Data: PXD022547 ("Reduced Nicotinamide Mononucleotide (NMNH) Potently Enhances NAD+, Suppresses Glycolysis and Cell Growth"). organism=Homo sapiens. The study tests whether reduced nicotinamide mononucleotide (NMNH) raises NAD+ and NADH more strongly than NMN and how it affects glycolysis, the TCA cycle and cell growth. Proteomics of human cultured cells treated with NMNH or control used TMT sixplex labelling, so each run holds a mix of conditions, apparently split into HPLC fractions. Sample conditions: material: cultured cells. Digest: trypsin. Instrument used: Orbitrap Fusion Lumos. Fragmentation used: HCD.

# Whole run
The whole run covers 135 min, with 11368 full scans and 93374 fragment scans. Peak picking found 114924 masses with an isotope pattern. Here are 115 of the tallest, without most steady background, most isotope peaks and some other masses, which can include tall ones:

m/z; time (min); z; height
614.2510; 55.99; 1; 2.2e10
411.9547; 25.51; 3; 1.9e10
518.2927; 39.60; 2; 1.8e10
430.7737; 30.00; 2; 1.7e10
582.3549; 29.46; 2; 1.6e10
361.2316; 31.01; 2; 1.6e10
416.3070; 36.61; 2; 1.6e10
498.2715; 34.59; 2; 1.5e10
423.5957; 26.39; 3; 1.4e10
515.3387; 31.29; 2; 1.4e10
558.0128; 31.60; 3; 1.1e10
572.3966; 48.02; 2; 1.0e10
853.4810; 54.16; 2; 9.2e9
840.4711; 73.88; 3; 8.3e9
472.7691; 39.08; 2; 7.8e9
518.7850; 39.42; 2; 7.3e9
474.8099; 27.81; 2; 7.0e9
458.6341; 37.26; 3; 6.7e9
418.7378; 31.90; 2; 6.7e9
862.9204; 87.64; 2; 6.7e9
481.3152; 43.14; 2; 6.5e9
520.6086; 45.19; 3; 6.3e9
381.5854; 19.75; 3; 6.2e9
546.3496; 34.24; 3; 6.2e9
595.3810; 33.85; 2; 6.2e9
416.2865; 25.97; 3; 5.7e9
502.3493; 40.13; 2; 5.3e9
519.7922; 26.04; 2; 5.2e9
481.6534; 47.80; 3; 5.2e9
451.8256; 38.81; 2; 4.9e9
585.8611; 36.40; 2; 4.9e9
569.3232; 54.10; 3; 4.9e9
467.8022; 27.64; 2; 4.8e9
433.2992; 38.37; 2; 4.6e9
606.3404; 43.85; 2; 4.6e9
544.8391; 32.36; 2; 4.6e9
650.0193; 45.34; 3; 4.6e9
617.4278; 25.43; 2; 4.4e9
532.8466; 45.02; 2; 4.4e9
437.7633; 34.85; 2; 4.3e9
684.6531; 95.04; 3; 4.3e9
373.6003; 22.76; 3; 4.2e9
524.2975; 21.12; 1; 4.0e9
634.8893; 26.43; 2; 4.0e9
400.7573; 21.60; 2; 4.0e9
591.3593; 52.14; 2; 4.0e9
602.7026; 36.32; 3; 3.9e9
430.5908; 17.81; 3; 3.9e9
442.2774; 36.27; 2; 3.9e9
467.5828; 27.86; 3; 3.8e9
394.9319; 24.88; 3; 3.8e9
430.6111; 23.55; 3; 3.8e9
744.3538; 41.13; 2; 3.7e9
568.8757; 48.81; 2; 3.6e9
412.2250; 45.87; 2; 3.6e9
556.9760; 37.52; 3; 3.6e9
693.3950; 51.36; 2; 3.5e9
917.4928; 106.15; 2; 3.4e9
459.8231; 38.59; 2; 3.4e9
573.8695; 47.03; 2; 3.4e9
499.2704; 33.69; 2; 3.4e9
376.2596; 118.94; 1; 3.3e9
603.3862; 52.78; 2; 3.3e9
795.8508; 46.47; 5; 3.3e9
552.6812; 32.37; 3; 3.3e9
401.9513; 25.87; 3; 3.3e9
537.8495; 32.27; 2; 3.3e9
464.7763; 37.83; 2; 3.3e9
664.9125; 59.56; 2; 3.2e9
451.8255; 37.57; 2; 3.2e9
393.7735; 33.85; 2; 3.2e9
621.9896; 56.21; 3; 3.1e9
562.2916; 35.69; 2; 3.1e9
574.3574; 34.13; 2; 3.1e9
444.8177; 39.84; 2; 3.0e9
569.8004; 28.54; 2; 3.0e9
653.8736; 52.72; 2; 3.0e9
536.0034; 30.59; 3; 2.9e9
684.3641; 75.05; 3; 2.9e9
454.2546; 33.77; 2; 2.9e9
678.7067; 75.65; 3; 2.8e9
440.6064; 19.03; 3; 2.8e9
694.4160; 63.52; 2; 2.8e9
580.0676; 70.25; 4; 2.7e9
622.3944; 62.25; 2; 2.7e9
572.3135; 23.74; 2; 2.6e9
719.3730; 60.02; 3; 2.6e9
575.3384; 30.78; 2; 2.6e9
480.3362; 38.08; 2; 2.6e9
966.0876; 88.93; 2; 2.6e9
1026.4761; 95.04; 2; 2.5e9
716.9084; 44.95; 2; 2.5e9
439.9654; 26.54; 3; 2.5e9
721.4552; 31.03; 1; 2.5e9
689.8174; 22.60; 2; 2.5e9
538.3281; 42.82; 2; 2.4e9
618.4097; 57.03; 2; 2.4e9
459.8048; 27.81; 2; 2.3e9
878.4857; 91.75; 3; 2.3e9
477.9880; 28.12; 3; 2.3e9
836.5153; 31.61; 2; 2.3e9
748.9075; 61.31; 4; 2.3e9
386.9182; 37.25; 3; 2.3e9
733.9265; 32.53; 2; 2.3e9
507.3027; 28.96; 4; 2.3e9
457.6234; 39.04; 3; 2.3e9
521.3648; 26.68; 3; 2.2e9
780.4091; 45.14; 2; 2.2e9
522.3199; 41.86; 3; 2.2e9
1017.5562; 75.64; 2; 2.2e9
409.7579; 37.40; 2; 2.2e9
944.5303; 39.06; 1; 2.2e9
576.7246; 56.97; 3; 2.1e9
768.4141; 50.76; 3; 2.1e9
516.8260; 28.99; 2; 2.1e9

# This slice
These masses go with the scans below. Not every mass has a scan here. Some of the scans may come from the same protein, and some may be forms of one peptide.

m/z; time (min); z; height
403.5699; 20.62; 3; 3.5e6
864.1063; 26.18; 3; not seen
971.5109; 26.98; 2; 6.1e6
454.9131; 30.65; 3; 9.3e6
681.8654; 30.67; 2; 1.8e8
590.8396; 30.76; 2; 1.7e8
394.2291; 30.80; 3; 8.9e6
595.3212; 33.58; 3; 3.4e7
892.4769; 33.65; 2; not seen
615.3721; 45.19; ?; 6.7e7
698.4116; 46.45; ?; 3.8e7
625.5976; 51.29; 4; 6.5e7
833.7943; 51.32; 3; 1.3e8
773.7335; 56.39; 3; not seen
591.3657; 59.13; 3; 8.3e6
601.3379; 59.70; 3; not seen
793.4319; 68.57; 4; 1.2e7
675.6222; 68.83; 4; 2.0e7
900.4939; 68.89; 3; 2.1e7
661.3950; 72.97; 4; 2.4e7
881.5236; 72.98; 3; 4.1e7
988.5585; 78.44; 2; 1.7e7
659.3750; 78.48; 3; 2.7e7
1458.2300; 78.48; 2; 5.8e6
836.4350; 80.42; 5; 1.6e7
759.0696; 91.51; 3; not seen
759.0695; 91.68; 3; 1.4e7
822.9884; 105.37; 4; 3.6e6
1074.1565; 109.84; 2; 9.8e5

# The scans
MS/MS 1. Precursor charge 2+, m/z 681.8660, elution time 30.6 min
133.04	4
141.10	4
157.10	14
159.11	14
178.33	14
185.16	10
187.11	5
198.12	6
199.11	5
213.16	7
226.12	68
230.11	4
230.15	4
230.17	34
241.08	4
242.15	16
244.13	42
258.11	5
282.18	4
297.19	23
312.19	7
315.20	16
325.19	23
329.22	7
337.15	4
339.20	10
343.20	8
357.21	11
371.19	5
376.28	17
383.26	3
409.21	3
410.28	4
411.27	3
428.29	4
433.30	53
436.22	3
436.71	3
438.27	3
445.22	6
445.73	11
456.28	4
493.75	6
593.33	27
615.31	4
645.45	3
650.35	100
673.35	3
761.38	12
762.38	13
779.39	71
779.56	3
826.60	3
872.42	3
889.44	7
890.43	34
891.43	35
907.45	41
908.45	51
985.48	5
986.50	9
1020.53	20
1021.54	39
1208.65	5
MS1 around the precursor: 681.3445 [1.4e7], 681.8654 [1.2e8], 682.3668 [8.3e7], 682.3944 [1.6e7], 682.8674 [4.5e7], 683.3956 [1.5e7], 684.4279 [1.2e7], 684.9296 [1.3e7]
Suggested sequence: VGSVLQEGC[Carbamidomethyl]GK[TMT6plex] [99%]
Matched peaks:
133.04 C(cam) immonium
157.10 b2
159.11 int. SV-CO
185.16 int. VL-CO
187.11 int. SV
213.16 int. VL
226.12 b3-H2O
230.11 int. QE-CO
230.17 cleaved tag
242.15 int. LQ
244.13 b3
258.11 int. QE
315.20 a4
325.19 b4-H2O
343.20 b4
357.21 int. GSVL
371.19 int. LQE
376.28 y1
428.29 a5
433.30 y2
438.27 b5-H2O
445.22 y6-H2O++
456.28 b5
593.33 y3
650.35 y4
673.35 precursor-NH3++
761.38 y5-H2O
779.39 y5
889.44 y6-H2O
890.43 y6-NH3
891.43 y6-NH3 iso1
907.45 y6
1020.53 y7

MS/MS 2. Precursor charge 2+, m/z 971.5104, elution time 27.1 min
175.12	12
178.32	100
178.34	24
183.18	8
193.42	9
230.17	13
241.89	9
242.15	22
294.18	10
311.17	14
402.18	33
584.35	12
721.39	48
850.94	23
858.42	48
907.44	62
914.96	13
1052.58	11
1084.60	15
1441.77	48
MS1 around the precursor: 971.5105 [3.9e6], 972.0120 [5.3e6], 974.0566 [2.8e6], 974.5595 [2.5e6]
Suggested sequence: IQC[Carbamidomethyl]VPK[TMT6plex]EPHSFQSR [90%]
Matched peaks:
175.12 y1
230.17 cleaved tag
242.15 b2
402.18 b3
721.39 y10++
850.94 y12++
858.42 y7
914.96 y13++
1084.60 b7
1441.77 y10

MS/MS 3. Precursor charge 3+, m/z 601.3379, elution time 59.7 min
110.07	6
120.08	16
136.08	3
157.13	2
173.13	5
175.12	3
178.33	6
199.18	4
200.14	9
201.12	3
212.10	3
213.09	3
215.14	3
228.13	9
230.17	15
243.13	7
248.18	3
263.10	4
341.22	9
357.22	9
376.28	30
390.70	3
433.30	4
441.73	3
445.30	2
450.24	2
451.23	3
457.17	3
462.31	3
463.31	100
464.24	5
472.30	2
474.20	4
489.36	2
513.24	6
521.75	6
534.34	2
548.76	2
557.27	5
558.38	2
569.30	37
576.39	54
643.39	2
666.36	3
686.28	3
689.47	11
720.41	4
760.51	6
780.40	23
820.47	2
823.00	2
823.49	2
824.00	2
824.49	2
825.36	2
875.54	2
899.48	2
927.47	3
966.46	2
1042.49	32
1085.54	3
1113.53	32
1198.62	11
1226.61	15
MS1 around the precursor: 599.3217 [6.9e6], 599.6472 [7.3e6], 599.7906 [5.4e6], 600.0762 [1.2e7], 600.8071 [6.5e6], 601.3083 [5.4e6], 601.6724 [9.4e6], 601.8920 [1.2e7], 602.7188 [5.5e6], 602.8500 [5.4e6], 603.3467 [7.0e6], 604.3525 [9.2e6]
Suggested sequence: SLRPDPNFDALISK[TMT6plex] [99%]
Matched peaks:
120.08 F immonium
173.13 a2
201.12 b2
212.10 int. PN
213.09 int. PD
230.17 cleaved tag
263.10 int. FD
357.22 b3
376.28 y1
390.70 b7++
445.30 y2-H2O
463.31 y2
464.24 b8++
474.20 int. DPNF
513.24 b9-NH3++
521.75 b9++
548.76 b10-NH3++
557.27 b10++
558.38 y3-H2O
569.30 b5
576.39 y3
666.36 b6
686.28 int. PDPNFD
689.47 y4
760.51 y5
780.40 b7
875.54 y6
899.48 a8
927.47 b8
1042.49 b9
1085.54 a10
1113.53 b10
1198.62 a11
1226.61 b11

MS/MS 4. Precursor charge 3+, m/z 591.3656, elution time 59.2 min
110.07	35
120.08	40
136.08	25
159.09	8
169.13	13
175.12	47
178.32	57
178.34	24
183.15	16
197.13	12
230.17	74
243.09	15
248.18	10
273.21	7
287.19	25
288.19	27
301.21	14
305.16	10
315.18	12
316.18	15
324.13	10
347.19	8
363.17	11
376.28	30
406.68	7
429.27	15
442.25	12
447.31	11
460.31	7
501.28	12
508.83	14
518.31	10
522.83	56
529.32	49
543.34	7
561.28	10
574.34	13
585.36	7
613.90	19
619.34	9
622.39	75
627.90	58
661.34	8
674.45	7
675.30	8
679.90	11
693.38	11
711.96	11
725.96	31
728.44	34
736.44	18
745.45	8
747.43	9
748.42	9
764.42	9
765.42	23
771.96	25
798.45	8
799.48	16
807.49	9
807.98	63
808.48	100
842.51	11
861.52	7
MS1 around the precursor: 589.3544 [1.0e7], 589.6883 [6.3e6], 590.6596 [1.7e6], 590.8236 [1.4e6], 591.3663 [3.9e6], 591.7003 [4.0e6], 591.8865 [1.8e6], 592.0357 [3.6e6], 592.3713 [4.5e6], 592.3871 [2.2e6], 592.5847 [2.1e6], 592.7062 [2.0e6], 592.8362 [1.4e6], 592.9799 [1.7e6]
Suggested sequence: [TMT6plex]-ALDASK[TMT6plex]PLPVFR [99%]
Matched peaks:
120.08 F immonium
175.12 y1
230.17 cleaved tag
273.21 a1
301.21 b1
305.16 y2-NH3
501.28 y4-NH3
518.31 y4
522.83 b6++
529.32 b3
585.36 precursor-H2O+++
622.39 y9++
627.90 b8++
679.90 y10++
725.96 b10++
728.44 y6
736.44 y11++

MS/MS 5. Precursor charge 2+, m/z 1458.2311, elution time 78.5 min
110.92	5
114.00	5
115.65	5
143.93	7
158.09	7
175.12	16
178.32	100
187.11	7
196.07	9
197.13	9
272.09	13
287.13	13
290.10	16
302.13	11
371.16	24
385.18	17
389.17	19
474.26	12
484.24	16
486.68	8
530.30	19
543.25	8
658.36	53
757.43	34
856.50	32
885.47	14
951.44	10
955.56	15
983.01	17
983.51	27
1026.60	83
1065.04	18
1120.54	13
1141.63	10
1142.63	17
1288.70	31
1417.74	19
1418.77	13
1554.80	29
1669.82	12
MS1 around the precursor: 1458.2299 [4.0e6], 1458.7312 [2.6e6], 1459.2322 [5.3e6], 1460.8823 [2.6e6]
Suggested sequence: VSDSISAQYPVVDHEFDAVVVGAGGAGLR [99%]
Matched peaks:
158.09 y1-NH3
175.12 y1
187.11 b2
197.13 int. PV
272.09 int. SDS-H2O
287.13 int. SAQ
290.10 int. SDS
302.13 b3
371.16 b4-H2O
389.17 b4
484.24 b5-H2O
530.30 y6
658.36 y8
757.43 y9
856.50 y10
951.44 b9
955.56 y11
983.01 y20++
983.51 y20++ iso1
1026.60 y12
1120.54 b21-H2O++
1141.63 y13
1288.70 y14
1417.74 y15
1554.80 y16
1669.82 y17

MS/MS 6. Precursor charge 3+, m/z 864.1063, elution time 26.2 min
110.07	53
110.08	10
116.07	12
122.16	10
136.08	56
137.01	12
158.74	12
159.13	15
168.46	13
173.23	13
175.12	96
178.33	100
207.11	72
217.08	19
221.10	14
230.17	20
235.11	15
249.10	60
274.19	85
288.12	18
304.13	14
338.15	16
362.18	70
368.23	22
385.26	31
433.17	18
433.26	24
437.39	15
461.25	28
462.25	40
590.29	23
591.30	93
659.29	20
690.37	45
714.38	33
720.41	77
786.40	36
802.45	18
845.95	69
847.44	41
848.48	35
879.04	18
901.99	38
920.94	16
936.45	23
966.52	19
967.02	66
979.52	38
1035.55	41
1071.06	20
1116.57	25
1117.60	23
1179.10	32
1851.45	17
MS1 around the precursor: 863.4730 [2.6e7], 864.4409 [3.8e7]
Suggested sequence: unassigned

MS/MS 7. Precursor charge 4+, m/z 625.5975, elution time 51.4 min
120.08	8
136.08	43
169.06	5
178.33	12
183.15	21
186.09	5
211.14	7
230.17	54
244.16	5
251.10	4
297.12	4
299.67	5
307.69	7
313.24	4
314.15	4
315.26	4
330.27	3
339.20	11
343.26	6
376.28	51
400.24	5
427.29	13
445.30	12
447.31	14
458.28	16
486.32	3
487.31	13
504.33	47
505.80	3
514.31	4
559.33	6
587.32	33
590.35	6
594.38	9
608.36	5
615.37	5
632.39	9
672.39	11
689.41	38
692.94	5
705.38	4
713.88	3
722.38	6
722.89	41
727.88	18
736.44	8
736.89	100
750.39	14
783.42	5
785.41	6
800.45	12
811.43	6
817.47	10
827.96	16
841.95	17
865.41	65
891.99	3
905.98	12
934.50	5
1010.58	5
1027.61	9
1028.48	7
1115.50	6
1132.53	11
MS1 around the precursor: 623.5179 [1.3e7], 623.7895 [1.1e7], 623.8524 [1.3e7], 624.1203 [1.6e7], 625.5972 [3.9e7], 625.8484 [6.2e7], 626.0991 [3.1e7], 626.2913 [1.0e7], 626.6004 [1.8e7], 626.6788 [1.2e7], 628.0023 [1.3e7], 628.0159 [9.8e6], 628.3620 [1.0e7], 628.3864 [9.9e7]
Suggested sequence: [TMT6plex]-IDEYDYSK[TMT6plex]PIQGQQK[TMT6plex] [99%]
Matched peaks:
136.08 Y immonium
183.15 int. PI-CO
186.09 int. QG
211.14 int. PI
230.17 cleaved tag
244.16 y2-NH3++
251.10 int. YS
314.15 int. QGQ
315.26 a1
339.20 int. PIQ
343.26 b1
376.28 y1
427.29 int. SK[TMT6plex]-H2O
445.30 int. SK[TMT6plex]
458.28 b2
486.32 y2-H2O
487.31 y2-NH3
504.33 y2
505.80 y7-NH3++
514.31 y7++
559.33 a3
587.32 b3
590.35 int. YSK[TMT6plex]-H2O
608.36 int. YSK[TMT6plex]
615.37 y3-NH3
632.39 y3
672.39 y4-NH3
689.41 y4
692.94 y8++
727.88 b8-H2O++
736.89 b8++
750.39 b4
785.41 b9++
800.45 y5-NH3
817.47 y5
841.95 b10++
865.41 b5
905.98 b11++
934.50 b12++
1010.58 y7-NH3
1027.61 y7
1028.48 b6
1115.50 b7

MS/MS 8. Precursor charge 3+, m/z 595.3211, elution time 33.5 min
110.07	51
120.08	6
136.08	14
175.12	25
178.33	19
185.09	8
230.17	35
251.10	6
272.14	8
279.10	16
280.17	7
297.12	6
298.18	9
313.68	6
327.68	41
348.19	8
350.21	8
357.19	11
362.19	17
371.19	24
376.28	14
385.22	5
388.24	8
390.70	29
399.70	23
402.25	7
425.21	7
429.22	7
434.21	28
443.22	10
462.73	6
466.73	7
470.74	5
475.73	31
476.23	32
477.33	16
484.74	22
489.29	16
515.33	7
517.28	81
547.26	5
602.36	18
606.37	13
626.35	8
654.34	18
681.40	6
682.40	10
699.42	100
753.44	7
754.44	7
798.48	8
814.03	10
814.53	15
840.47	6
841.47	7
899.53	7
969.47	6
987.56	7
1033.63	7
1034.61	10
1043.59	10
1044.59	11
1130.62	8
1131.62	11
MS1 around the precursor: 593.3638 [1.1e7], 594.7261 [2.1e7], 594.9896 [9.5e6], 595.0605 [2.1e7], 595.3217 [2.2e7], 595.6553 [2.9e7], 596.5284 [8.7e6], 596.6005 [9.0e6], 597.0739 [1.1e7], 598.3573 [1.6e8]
Suggested sequence: [TMT6plex]-GTEHSGSTVPSILNR [99%]
Matched peaks:
110.07 H immonium
175.12 y1
185.09 int. PS
230.17 cleaved tag
272.14 y2-NH3
280.17 int. TVP-H2O
298.18 int. TVP
327.68 b4++
350.21 y6++
362.19 b5-H2O++
371.19 b5++
385.22 y3-NH3
388.24 b2
390.70 b6-H2O++
399.70 b6++
402.25 y3
434.21 b7-H2O++
443.22 b7++
484.74 b8-H2O++
489.29 a3
515.33 y4
517.28 b3
602.36 y5
626.35 a4
654.34 b4
681.40 y6-H2O
682.40 y6-NH3
699.42 y6
798.48 y7
899.53 y8
1043.59 y10
1044.59 y10 iso1
1130.62 y11

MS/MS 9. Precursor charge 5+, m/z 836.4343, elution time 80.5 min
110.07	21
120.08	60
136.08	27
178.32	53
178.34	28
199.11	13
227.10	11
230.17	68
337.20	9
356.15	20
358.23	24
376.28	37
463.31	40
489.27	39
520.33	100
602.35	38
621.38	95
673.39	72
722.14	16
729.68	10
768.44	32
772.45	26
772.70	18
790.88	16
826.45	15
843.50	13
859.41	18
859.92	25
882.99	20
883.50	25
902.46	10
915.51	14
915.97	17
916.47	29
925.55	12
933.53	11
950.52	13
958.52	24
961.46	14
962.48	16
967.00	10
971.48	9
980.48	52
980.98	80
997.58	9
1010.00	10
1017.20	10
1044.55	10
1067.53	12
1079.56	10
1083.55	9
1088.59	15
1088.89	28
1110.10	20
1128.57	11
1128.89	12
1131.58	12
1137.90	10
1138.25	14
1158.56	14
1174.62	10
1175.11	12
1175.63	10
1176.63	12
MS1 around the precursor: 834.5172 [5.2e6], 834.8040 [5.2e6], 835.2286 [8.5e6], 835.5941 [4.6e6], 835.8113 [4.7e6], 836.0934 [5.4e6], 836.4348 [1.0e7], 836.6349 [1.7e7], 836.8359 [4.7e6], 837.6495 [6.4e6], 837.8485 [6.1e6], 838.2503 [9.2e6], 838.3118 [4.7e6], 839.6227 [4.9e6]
Suggested sequence: [TMT6plex]-QMIAVADENQNHHLEPEEVLK[TMT6plex]YSEFFTGSK[TMT6plex] [99%]
Matched peaks:
110.07 H immonium
120.08 F immonium
136.08 Y immonium
199.11 int. EP-CO
227.10 int. EP
230.17 cleaved tag
356.15 int. EPE
358.23 b1
376.28 y1
463.31 y2
489.27 b2
520.33 y3
602.35 b3
621.38 y4
673.39 b4
768.44 y5
772.45 b5
790.88 b12++
826.45 y10++
843.50 b6
859.41 b13++
859.92 b13++ iso1
882.99 y11++
883.50 y11++ iso1
915.51 y6
915.97 b14++
916.47 b14++ iso1
925.55 int. PEEVLK[TMT6plex]
958.52 b7
971.48 b15-H2O++
980.48 b15++
980.98 b15++ iso1
1044.55 y7
1110.10 y15++
1131.58 y8
1174.62 y16++

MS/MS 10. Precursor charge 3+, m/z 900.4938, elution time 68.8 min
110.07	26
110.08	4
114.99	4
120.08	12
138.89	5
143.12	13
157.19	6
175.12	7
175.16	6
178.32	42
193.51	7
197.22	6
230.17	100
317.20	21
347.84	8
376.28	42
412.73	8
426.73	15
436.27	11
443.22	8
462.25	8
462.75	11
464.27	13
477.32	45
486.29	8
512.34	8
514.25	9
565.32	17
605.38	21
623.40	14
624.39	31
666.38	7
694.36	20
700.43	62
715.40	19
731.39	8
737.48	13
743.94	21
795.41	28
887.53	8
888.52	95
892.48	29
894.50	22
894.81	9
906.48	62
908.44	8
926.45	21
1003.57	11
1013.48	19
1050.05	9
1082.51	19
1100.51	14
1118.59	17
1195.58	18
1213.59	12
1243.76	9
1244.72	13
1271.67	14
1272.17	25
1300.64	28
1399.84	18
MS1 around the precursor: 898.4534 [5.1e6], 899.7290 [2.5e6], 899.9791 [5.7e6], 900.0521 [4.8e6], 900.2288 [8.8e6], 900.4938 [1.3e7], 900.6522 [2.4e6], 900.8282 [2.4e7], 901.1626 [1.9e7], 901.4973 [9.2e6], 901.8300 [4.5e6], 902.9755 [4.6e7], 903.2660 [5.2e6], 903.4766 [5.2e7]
Suggested sequence: [TMT6plex]-SFTETMSSLSPGK[TMT6plex]PWQTK[TMT6plex] [99%]
Matched peaks:
120.08 F immonium
230.17 cleaved tag
317.20 b1
376.28 y1
436.27 a2
464.27 b2
477.32 y2
512.34 int. PGK[TMT6plex]
565.32 b3
605.38 y3
623.40 y6++
694.36 b4
700.43 y8++
743.94 y9++
795.41 b5
887.53 y12++
888.52 y5
894.50 precursor-H2O+++
906.48 b13++
908.44 b6-H2O
926.45 b6
1003.57 y14++
1013.48 b7
1082.51 b8-H2O
1100.51 b8
1118.59 y16++
1195.58 b9-H2O
1213.59 b9
1300.64 b10
1399.84 y8

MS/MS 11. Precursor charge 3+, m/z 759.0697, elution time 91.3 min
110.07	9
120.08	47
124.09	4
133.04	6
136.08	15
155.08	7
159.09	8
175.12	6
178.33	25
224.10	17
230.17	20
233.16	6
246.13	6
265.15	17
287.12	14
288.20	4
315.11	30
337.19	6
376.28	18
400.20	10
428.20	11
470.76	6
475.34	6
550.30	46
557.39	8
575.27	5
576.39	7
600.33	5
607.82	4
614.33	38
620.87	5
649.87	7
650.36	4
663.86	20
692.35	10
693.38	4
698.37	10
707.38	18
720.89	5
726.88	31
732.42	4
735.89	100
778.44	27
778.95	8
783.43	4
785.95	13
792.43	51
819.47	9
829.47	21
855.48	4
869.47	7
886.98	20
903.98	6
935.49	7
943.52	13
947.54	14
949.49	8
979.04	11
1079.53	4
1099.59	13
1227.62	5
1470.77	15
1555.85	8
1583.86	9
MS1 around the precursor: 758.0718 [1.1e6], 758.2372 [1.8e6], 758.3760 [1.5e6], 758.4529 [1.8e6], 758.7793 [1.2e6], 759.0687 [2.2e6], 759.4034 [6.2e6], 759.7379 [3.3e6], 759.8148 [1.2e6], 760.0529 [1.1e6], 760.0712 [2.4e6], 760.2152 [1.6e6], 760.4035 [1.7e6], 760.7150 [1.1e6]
Suggested sequence: [TMT6plex]-GLRDEALDQVSGIPGC[Carbamidomethyl]IFV [90%]
Matched peaks:
120.08 F immonium
133.04 C(cam) immonium
155.08 int. PG
230.17 cleaved tag
265.15 y2
315.11 int. PGC[Carbamidomethyl]
428.20 int. IPGC[Carbamidomethyl]
550.30 b8++
575.27 int. PGC[Carbamidomethyl]IF
614.33 b9++
663.86 b10++
692.35 y6
698.37 b11-H2O++
707.38 b11++
726.88 b12-H2O++
735.89 b12++
783.43 b5-NH3
792.43 b13++
869.47 b15++
949.49 y9
1099.59 b8
1470.77 b12
1583.86 b13

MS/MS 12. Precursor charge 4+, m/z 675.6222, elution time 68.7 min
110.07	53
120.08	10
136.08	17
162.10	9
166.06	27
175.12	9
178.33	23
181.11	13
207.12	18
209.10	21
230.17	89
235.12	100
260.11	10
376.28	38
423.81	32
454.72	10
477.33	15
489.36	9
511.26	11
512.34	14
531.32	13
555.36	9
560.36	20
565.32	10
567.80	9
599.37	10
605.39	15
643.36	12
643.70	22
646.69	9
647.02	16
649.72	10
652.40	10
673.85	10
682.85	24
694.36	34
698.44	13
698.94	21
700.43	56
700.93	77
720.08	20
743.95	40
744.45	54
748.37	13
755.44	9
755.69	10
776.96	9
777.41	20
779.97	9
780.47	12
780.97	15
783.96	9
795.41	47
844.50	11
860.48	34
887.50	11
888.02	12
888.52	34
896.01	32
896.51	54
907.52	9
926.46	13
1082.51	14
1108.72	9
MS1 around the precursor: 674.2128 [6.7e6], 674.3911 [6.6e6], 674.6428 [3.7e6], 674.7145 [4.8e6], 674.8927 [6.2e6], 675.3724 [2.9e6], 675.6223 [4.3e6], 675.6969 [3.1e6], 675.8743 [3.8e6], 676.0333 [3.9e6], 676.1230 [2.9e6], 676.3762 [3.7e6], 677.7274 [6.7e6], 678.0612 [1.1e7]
The same neutral mass as scan 10, at another charge and at about the same time. Shared peaks include scan 10's b5, b6, y1, y2, y3, y5, y8++ and y9++.
Suggested sequence: [TMT6plex]-SFTETMSSLSPGK[TMT6plex]PWQTK[TMT6plex] [99%]
Matched peaks:
120.08 F immonium
230.17 cleaved tag
376.28 y1
477.33 y2
512.34 int. PGK[TMT6plex]
565.32 b3
599.37 int. SPGK[TMT6plex]
605.39 y3
694.36 b4
700.43 y8++
700.93 y8++ iso1
743.95 y9++
744.45 y9++ iso1
777.41 b5-H2O
795.41 b5
888.52 y5
926.46 b6
1082.51 b8-H2O

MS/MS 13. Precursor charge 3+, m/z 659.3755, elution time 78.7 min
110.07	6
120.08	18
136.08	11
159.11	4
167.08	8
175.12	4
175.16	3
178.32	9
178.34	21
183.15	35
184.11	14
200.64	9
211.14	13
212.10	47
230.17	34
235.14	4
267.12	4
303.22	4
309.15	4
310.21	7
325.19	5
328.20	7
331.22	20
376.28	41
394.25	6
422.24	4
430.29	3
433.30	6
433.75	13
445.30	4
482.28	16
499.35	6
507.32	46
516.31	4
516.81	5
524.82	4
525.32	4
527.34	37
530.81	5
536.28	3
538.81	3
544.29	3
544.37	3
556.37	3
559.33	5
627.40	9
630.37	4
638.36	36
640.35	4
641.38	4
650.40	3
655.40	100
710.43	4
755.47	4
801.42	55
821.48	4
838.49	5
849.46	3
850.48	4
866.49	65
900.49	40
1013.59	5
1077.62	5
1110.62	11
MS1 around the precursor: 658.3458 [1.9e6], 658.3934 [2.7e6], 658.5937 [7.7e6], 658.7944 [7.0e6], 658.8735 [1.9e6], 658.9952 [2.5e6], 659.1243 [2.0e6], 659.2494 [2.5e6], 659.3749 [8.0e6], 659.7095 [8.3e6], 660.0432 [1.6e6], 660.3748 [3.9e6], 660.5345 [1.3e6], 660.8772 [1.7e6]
Suggested sequence: [TMT6plex]-TPVQPNPIVYMMK[TMT6plex] [99%]
Matched peaks:
136.08 Y immonium
183.15 int. PI-CO
184.11 int. PN-CO
211.14 int. PI
212.10 int. PN
230.17 cleaved tag
303.22 a1
309.15 int. PNP
310.21 int. PIV
325.19 int. PVQ
331.22 b1
376.28 y1
422.24 int. PVQP
499.35 a3
507.32 y2
527.34 b3
536.28 int. PVQPN
627.40 a4
638.36 y3
655.40 b4
801.42 y4
838.49 a6
849.46 b6-NH3
866.49 b6
900.49 y5
1110.62 y7

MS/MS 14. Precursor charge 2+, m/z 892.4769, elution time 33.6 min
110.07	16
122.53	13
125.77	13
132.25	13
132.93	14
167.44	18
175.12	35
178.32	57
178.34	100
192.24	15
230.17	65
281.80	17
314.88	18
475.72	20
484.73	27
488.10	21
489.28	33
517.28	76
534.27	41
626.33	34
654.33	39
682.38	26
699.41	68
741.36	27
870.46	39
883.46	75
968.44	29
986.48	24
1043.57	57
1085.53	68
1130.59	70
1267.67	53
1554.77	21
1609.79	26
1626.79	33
The same neutral mass as scan 8, in a different charge state and at about the same time. The peaks in common include scan 8's b3, b4, y1, y6, y10 and y11.
Suggested sequence: [TMT6plex]-GTEHSGSTVPSILNR [90%]
Matched peaks:
110.07 H immonium
175.12 y1
230.17 cleaved tag
484.73 b8-H2O++
489.28 a3
517.28 b3
534.27 b9-H2O++
654.33 b4
682.38 y6-NH3
699.41 y6
741.36 b5
883.46 precursor-H2O++
986.48 b8
1043.57 y10
1085.53 b9
1130.59 y11
1267.67 y12

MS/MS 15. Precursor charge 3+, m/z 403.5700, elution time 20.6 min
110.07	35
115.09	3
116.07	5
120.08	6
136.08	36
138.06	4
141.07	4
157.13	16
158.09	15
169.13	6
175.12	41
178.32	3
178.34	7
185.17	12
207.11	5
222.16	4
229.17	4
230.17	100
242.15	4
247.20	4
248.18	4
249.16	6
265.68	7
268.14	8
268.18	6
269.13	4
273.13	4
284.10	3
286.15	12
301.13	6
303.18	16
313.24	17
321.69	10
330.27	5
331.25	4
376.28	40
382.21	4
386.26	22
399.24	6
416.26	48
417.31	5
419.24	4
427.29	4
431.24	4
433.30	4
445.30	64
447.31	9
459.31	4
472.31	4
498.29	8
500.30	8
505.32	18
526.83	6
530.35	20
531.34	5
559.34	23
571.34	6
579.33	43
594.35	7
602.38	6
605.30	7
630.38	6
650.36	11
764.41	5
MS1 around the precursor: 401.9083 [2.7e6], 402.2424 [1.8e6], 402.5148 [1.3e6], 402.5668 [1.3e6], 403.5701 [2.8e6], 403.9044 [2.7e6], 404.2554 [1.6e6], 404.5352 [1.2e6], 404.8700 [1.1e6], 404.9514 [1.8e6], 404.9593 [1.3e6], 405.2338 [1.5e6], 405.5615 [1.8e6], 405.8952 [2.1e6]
Suggested sequence: SK[TMT6plex]NAYLQR [99%]
Matched peaks:
136.08 Y immonium
158.09 y1-NH3
175.12 y1
230.17 cleaved tag
242.15 int. LQ
286.15 y2-NH3
303.18 y2
399.24 y3-NH3
416.26 y3
417.31 a2
427.29 b2-H2O
445.30 b2
472.31 int. K[TMT6plex]N
531.34 a3
559.34 b3
579.33 y4
602.38 a4
630.38 b4
650.36 y5
764.41 y6

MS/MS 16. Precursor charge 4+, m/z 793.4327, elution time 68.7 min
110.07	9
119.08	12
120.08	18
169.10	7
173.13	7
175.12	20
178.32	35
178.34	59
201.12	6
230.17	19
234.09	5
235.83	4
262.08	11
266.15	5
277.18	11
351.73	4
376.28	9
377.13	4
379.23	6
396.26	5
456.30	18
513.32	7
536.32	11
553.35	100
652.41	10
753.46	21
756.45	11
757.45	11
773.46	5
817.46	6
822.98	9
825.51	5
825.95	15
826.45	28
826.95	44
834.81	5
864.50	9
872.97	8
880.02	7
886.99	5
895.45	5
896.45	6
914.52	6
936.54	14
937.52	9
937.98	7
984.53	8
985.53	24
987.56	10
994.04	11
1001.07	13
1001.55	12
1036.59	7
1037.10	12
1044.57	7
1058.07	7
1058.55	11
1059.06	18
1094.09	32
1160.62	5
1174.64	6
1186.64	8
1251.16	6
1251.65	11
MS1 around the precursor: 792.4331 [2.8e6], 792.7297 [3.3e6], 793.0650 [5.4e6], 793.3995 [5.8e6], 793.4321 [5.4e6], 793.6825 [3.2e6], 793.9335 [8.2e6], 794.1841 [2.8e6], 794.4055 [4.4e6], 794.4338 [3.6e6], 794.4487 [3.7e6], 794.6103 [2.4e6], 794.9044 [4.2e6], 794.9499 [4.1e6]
Suggested sequence: VTLEYRPVIDK[TMT6plex]TLNEADC[Carbamidomethyl]ATVPPAIR [99%]
Matched peaks:
173.13 a2
175.12 y1
201.12 b2
230.17 cleaved tag
266.15 int. PPA
277.18 y5++
379.23 int. PPAI
456.30 y4
536.32 b9++
553.35 y5
652.41 y6
753.46 y7
822.98 b12++
936.54 b14++
984.53 y9
1001.07 b15++
1036.59 b16++
1037.10 b16++ iso1
1094.09 b17++
1186.64 b10
1251.16 b20-H2O++
1251.65 b20-NH3++

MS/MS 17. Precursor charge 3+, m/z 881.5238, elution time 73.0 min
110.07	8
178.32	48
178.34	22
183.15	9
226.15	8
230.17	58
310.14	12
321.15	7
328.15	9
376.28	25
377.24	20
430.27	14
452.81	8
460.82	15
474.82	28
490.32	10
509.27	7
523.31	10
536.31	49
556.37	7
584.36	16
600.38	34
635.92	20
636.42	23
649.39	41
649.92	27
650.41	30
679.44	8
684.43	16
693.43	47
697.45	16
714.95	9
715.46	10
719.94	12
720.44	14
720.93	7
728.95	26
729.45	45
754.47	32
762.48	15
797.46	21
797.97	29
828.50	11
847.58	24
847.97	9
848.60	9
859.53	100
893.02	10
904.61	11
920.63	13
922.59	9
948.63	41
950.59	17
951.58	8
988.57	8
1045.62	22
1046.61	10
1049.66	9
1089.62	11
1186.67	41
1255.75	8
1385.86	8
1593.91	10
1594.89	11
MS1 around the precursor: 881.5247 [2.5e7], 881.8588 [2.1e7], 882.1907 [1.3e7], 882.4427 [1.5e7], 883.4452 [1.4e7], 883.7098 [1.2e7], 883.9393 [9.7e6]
Suggested sequence: [TMT6plex]-FIK[TMT6plex]TPPGVSAPTEPLLC[Carbamidomethyl]K[TMT6plex] [99%]
Matched peaks:
230.17 cleaved tag
310.14 int. PTE-H2O
328.15 int. PTE
376.28 y1
377.24 b1
430.27 y5++
474.82 b4++
490.32 b2
509.27 int. PPGVSA
536.31 y2
556.37 int. K[TMT6plex]TP
600.38 b7++
649.39 y3
649.92 b8++
684.43 b9-H2O++
693.43 b9++
719.94 b10-H2O++
720.44 b10-NH3++
728.95 b10++
729.45 b10++ iso1
762.48 y4
847.58 b3
847.97 y14++
859.53 y5
920.63 a4
948.63 b4
988.57 y6
1045.62 b16-NH3++
1089.62 y7
1186.67 y8
1385.86 b9

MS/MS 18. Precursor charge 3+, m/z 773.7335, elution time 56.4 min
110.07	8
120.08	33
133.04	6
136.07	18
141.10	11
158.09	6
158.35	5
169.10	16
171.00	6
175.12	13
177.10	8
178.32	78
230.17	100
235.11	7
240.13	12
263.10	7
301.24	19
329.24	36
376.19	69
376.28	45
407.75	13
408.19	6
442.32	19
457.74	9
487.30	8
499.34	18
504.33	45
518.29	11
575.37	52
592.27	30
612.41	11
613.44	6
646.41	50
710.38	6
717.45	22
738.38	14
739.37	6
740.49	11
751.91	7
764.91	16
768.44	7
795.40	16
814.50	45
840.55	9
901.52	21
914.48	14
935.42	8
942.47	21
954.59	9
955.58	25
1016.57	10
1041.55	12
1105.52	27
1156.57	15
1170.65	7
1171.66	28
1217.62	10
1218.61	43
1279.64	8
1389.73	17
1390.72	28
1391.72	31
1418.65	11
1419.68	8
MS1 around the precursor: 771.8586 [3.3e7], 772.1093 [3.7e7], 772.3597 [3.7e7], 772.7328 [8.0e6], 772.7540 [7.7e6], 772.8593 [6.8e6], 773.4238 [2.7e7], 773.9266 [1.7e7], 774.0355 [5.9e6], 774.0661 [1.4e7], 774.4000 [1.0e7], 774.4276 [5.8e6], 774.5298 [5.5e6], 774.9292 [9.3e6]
Suggested sequence: C[Carbamidomethyl]K[TMT6plex]GYGFVDFDSPAAAQK[TMT6plex] [99%]
Matched peaks:
120.08 F immonium
133.04 a1
136.07 Y immonium
230.17 cleaved tag
240.13 int. PAA
376.28 y1
407.75 y6++
487.30 y2-NH3
504.33 y2
518.29 b2
575.37 y3
646.41 y4
717.45 y5
738.38 b4
795.40 b5
814.50 y6
901.52 y7
914.48 a6
942.47 b6
1016.57 y8
1041.55 b7
1156.57 b8
1418.65 b10

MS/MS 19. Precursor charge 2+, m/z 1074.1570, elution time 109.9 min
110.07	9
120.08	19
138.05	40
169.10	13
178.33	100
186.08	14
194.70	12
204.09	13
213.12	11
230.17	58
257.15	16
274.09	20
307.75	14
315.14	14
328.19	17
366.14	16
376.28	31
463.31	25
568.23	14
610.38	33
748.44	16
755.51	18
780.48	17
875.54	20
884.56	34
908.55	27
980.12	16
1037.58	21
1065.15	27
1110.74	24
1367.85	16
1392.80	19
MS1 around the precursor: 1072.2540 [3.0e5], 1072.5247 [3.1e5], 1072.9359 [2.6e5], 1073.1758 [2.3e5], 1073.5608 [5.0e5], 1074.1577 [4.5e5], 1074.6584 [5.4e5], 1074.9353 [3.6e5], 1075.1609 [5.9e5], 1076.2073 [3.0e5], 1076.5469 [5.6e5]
Suggested sequence: [TMT6plex]-VLLK[Lactyl]EILEQGLFSK[TMT6plex] [70%]
Matched peaks:
120.08 F immonium
230.17 cleaved tag
376.28 y1
463.31 y2
610.38 y3
755.51 b4
780.48 y5
884.56 b5
908.55 y6
1037.58 y7
1065.15 precursor-H2O++
1110.74 b7
1367.85 b9
1392.80 y10

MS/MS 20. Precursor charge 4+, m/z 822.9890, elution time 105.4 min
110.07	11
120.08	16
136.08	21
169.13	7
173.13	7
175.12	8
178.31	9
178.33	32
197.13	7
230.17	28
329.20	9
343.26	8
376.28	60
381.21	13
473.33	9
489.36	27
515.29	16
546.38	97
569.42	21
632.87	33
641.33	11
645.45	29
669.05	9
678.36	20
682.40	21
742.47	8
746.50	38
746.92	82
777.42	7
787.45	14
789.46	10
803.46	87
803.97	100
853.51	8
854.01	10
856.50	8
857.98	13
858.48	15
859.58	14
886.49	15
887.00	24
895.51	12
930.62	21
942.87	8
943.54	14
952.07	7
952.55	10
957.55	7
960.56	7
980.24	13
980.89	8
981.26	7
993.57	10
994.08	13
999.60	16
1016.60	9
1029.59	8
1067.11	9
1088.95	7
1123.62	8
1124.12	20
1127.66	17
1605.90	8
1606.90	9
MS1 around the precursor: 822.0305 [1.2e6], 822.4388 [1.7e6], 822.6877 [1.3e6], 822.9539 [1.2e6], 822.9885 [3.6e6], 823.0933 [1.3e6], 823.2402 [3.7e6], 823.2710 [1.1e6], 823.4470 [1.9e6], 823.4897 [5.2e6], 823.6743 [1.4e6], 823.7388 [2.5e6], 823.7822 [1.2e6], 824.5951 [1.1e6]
Suggested sequence: [TMT6plex]-LLLPFADQHVEIPSLTAGNIALTVGLK[TMT6plex] [99%]
Matched peaks:
110.07 H immonium
120.08 F immonium
230.17 cleaved tag
343.26 b1
376.28 y1
489.36 y2
546.38 y3
569.42 b3
632.87 b9++
645.45 y4
682.40 b10++
746.50 y5
746.92 b11++
803.46 b12++
803.97 b12++ iso1
859.58 y6
886.49 b14-H2O++
887.00 b14-NH3++
895.51 b14++
930.62 y7
943.54 b15-NH3++
993.57 b16-H2O++
994.08 b16-H2O++ iso1
999.60 b7
1029.59 b17-NH3++
1123.62 b19++
1124.12 b19++ iso1
1127.66 b8

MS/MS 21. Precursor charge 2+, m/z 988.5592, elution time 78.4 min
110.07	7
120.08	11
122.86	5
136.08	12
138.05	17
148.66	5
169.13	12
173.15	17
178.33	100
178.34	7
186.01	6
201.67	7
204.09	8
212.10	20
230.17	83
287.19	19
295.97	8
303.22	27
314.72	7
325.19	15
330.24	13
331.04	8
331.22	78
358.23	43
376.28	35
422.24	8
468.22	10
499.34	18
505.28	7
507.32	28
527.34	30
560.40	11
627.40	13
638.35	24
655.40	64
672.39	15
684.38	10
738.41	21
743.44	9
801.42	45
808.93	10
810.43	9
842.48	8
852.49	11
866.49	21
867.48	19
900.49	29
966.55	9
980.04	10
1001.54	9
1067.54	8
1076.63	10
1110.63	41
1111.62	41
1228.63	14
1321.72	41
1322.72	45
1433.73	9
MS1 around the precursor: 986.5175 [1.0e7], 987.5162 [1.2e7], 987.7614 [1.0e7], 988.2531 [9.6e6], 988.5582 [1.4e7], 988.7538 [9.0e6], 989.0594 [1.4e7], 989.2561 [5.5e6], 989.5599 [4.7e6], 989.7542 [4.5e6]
Same neutral mass as scan 13, in a different charge state and at about the same time. Recurring here: that scan's b4, b6, y1, y2, y3, y4, y5 and y7.
Suggested sequence: [TMT6plex]-TPVQPNPIVYMMK[TMT6plex] [99%]
Matched peaks:
136.08 Y immonium
212.10 int. PN
230.17 cleaved tag
303.22 a1
325.19 int. PVQ
331.22 b1
376.28 y1
422.24 int. PVQP
499.34 a3
507.32 y2
527.34 b3
627.40 a4
638.35 y3
655.40 b4
684.38 int. PNPIVY
801.42 y4
866.49 b6
900.49 y5
980.04 precursor-NH3++
1076.63 b8
1110.63 y7
1321.72 y9
1322.72 y9 iso1

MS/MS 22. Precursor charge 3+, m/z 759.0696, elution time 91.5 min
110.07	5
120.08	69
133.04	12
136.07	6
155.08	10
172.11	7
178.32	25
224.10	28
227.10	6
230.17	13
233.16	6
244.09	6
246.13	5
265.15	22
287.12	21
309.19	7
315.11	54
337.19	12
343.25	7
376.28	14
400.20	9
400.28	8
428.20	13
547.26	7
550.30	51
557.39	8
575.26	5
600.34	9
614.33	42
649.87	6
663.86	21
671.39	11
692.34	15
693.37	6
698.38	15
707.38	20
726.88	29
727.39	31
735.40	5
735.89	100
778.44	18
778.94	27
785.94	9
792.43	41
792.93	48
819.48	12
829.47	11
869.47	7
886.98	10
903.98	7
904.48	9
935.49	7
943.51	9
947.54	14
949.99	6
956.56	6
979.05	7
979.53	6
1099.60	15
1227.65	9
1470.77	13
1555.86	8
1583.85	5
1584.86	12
The same precursor as scan 11 and at about the same time. Shared peaks include scan 11's b11++, b12, b12++, b13, b13++, b15++, y2 and y6.
Suggested sequence: [TMT6plex]-GLRDEALDQVSGIPGC[Carbamidomethyl]IFV [99%]
Matched peaks:
120.08 F immonium
133.04 C(cam) immonium
155.08 int. PG
230.17 cleaved tag
244.09 int. DQ
265.15 y2
315.11 int. PGC[Carbamidomethyl]
400.28 b2
428.20 int. IPGC[Carbamidomethyl]
550.30 b8++
575.26 int. PGC[Carbamidomethyl]IF
614.33 b9++
663.86 b10++
692.34 y6
698.38 b11-H2O++
707.38 b11++
726.88 b12-H2O++
727.39 b12-H2O++ iso1
735.89 b12++
792.43 b13++
792.93 b13++ iso1
869.47 b15++
1099.60 b8
1227.65 b9
1470.77 b12
1555.86 a13
1583.85 b13

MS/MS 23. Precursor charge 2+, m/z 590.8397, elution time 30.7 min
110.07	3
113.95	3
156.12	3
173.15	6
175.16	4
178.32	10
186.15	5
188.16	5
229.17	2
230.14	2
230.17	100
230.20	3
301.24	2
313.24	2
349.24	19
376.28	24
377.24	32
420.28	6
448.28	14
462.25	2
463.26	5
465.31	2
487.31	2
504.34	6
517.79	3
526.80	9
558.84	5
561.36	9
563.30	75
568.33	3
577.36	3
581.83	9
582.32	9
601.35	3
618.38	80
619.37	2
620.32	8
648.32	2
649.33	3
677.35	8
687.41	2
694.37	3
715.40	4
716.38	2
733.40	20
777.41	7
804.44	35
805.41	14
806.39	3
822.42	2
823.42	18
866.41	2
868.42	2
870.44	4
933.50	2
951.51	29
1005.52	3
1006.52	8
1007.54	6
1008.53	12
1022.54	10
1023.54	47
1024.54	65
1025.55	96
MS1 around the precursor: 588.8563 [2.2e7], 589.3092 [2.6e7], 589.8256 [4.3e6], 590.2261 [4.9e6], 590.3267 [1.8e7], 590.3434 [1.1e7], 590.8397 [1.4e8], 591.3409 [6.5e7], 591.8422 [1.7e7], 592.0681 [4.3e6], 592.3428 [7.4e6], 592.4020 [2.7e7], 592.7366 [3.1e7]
Suggested sequence: [TMT6plex]-FADGGQK[TMT6plex] [99%]
Matched peaks:
230.17 cleaved tag
349.24 a1
376.28 y1
377.24 b1
420.28 a2
448.28 b2
487.31 y2-NH3
504.34 y2
561.36 y3
563.30 b3
581.83 precursor-H2O++
582.32 precursor-NH3++
601.35 y4-NH3
618.38 y4
620.32 b4
677.35 b5
716.38 y5-NH3
733.40 y5
777.41 a6
804.44 y6
805.41 b6

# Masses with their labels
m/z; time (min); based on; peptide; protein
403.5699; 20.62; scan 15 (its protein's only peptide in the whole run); SK[TMT6plex]NAYLQR; TTC28 (rests on one peptide)
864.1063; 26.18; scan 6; unknown; -
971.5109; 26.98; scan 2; IQC[Carbamidomethyl]VPK[TMT6plex]EPHSFQSR; MYG1
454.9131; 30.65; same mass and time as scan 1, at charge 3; VGSVLQEGC[Carbamidomethyl]GK[TMT6plex]; SDHA
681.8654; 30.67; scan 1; VGSVLQEGC[Carbamidomethyl]GK[TMT6plex]; SDHA
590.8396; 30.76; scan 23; [TMT6plex]-FADGGQK[TMT6plex]; RBMS1 (or a close relative)
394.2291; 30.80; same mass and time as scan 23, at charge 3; [TMT6plex]-FADGGQK[TMT6plex]; RBMS1 (or a close relative)
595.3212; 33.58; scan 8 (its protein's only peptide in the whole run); [TMT6plex]-GTEHSGSTVPSILNR; ATP6V0A1 (rests on one peptide)
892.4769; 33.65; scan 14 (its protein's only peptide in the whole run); [TMT6plex]-GTEHSGSTVPSILNR; ATP6V0A1 (rests on one peptide)
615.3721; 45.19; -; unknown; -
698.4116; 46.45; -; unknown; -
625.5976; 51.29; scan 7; [TMT6plex]-IDEYDYSK[TMT6plex]PIQGQQK[TMT6plex]; SDHA
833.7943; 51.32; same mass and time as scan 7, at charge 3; [TMT6plex]-IDEYDYSK[TMT6plex]PIQGQQK[TMT6plex]; SDHA
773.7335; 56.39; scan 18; C[Carbamidomethyl]K[TMT6plex]GYGFVDFDSPAAAQK[TMT6plex]; RBMS1 (or a close relative)
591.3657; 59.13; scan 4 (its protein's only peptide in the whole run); [TMT6plex]-ALDASK[TMT6plex]PLPVFR; EPC1 (rests on one peptide)
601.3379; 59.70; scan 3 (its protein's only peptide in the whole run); SLRPDPNFDALISK[TMT6plex]; RING1 (or a close relative) (rests on one peptide)
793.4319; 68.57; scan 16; VTLEYRPVIDK[TMT6plex]TLNEADC[Carbamidomethyl]ATVPPAIR; SDHA
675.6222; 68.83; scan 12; [TMT6plex]-SFTETMSSLSPGK[TMT6plex]PWQTK[TMT6plex]; MYG1
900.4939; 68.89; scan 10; [TMT6plex]-SFTETMSSLSPGK[TMT6plex]PWQTK[TMT6plex]; MYG1
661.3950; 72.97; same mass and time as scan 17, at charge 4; [TMT6plex]-FIK[TMT6plex]TPPGVSAPTEPLLC[Carbamidomethyl]K[TMT6plex]; RBMS1
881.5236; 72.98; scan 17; [TMT6plex]-FIK[TMT6plex]TPPGVSAPTEPLLC[Carbamidomethyl]K[TMT6plex]; RBMS1
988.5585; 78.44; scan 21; [TMT6plex]-TPVQPNPIVYMMK[TMT6plex]; NDUFB10
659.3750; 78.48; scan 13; [TMT6plex]-TPVQPNPIVYMMK[TMT6plex]; NDUFB10
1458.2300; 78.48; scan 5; VSDSISAQYPVVDHEFDAVVVGAGGAGLR; SDHA
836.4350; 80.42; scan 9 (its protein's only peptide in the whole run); [TMT6plex]-QMIAVADENQNHHLEPEEVLK[TMT6plex]YSEFFTGSK[TMT6plex]; SDF4 (rests on one peptide)
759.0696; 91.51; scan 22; [TMT6plex]-GLRDEALDQVSGIPGC[Carbamidomethyl]IFV; MYG1
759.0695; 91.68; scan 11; [TMT6plex]-GLRDEALDQVSGIPGC[Carbamidomethyl]IFV; MYG1
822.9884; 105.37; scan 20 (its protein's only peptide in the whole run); [TMT6plex]-LLLPFADQHVEIPSLTAGNIALTVGLK[TMT6plex]; GFM2 (rests on one peptide)
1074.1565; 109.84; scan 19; [TMT6plex]-VLLK[Lactyl]EILEQGLFSK[TMT6plex] (uncertain); HTATIP2, if the peptide is right

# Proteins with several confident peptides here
- Scans 1, 5, 7 and 16: 4 peptides of Succinate dehydrogenase [ubiquinone] flavoprotein subunit, mitochondrial (SDHA, P31040). These scans cover residues 47-75, 528-538, 601-615 and 637-662 of its 664 residues.
- Scans 2, 10, 11, 12 and 22: 3 peptides of MYG1 exonuclease (MYG1, Q9HB07). These scans cover residues 111-128, 303-316 and 325-343 of its 376 residues.
- Scans 17, 18 and 23: 3 peptides of RNA-binding motif, single-stranded-interacting protein 1 (RBMS1, P29558). These scans cover residues 102-118 and 205-229 of its 406 residues. 2 of the peptides could also come from a close relative.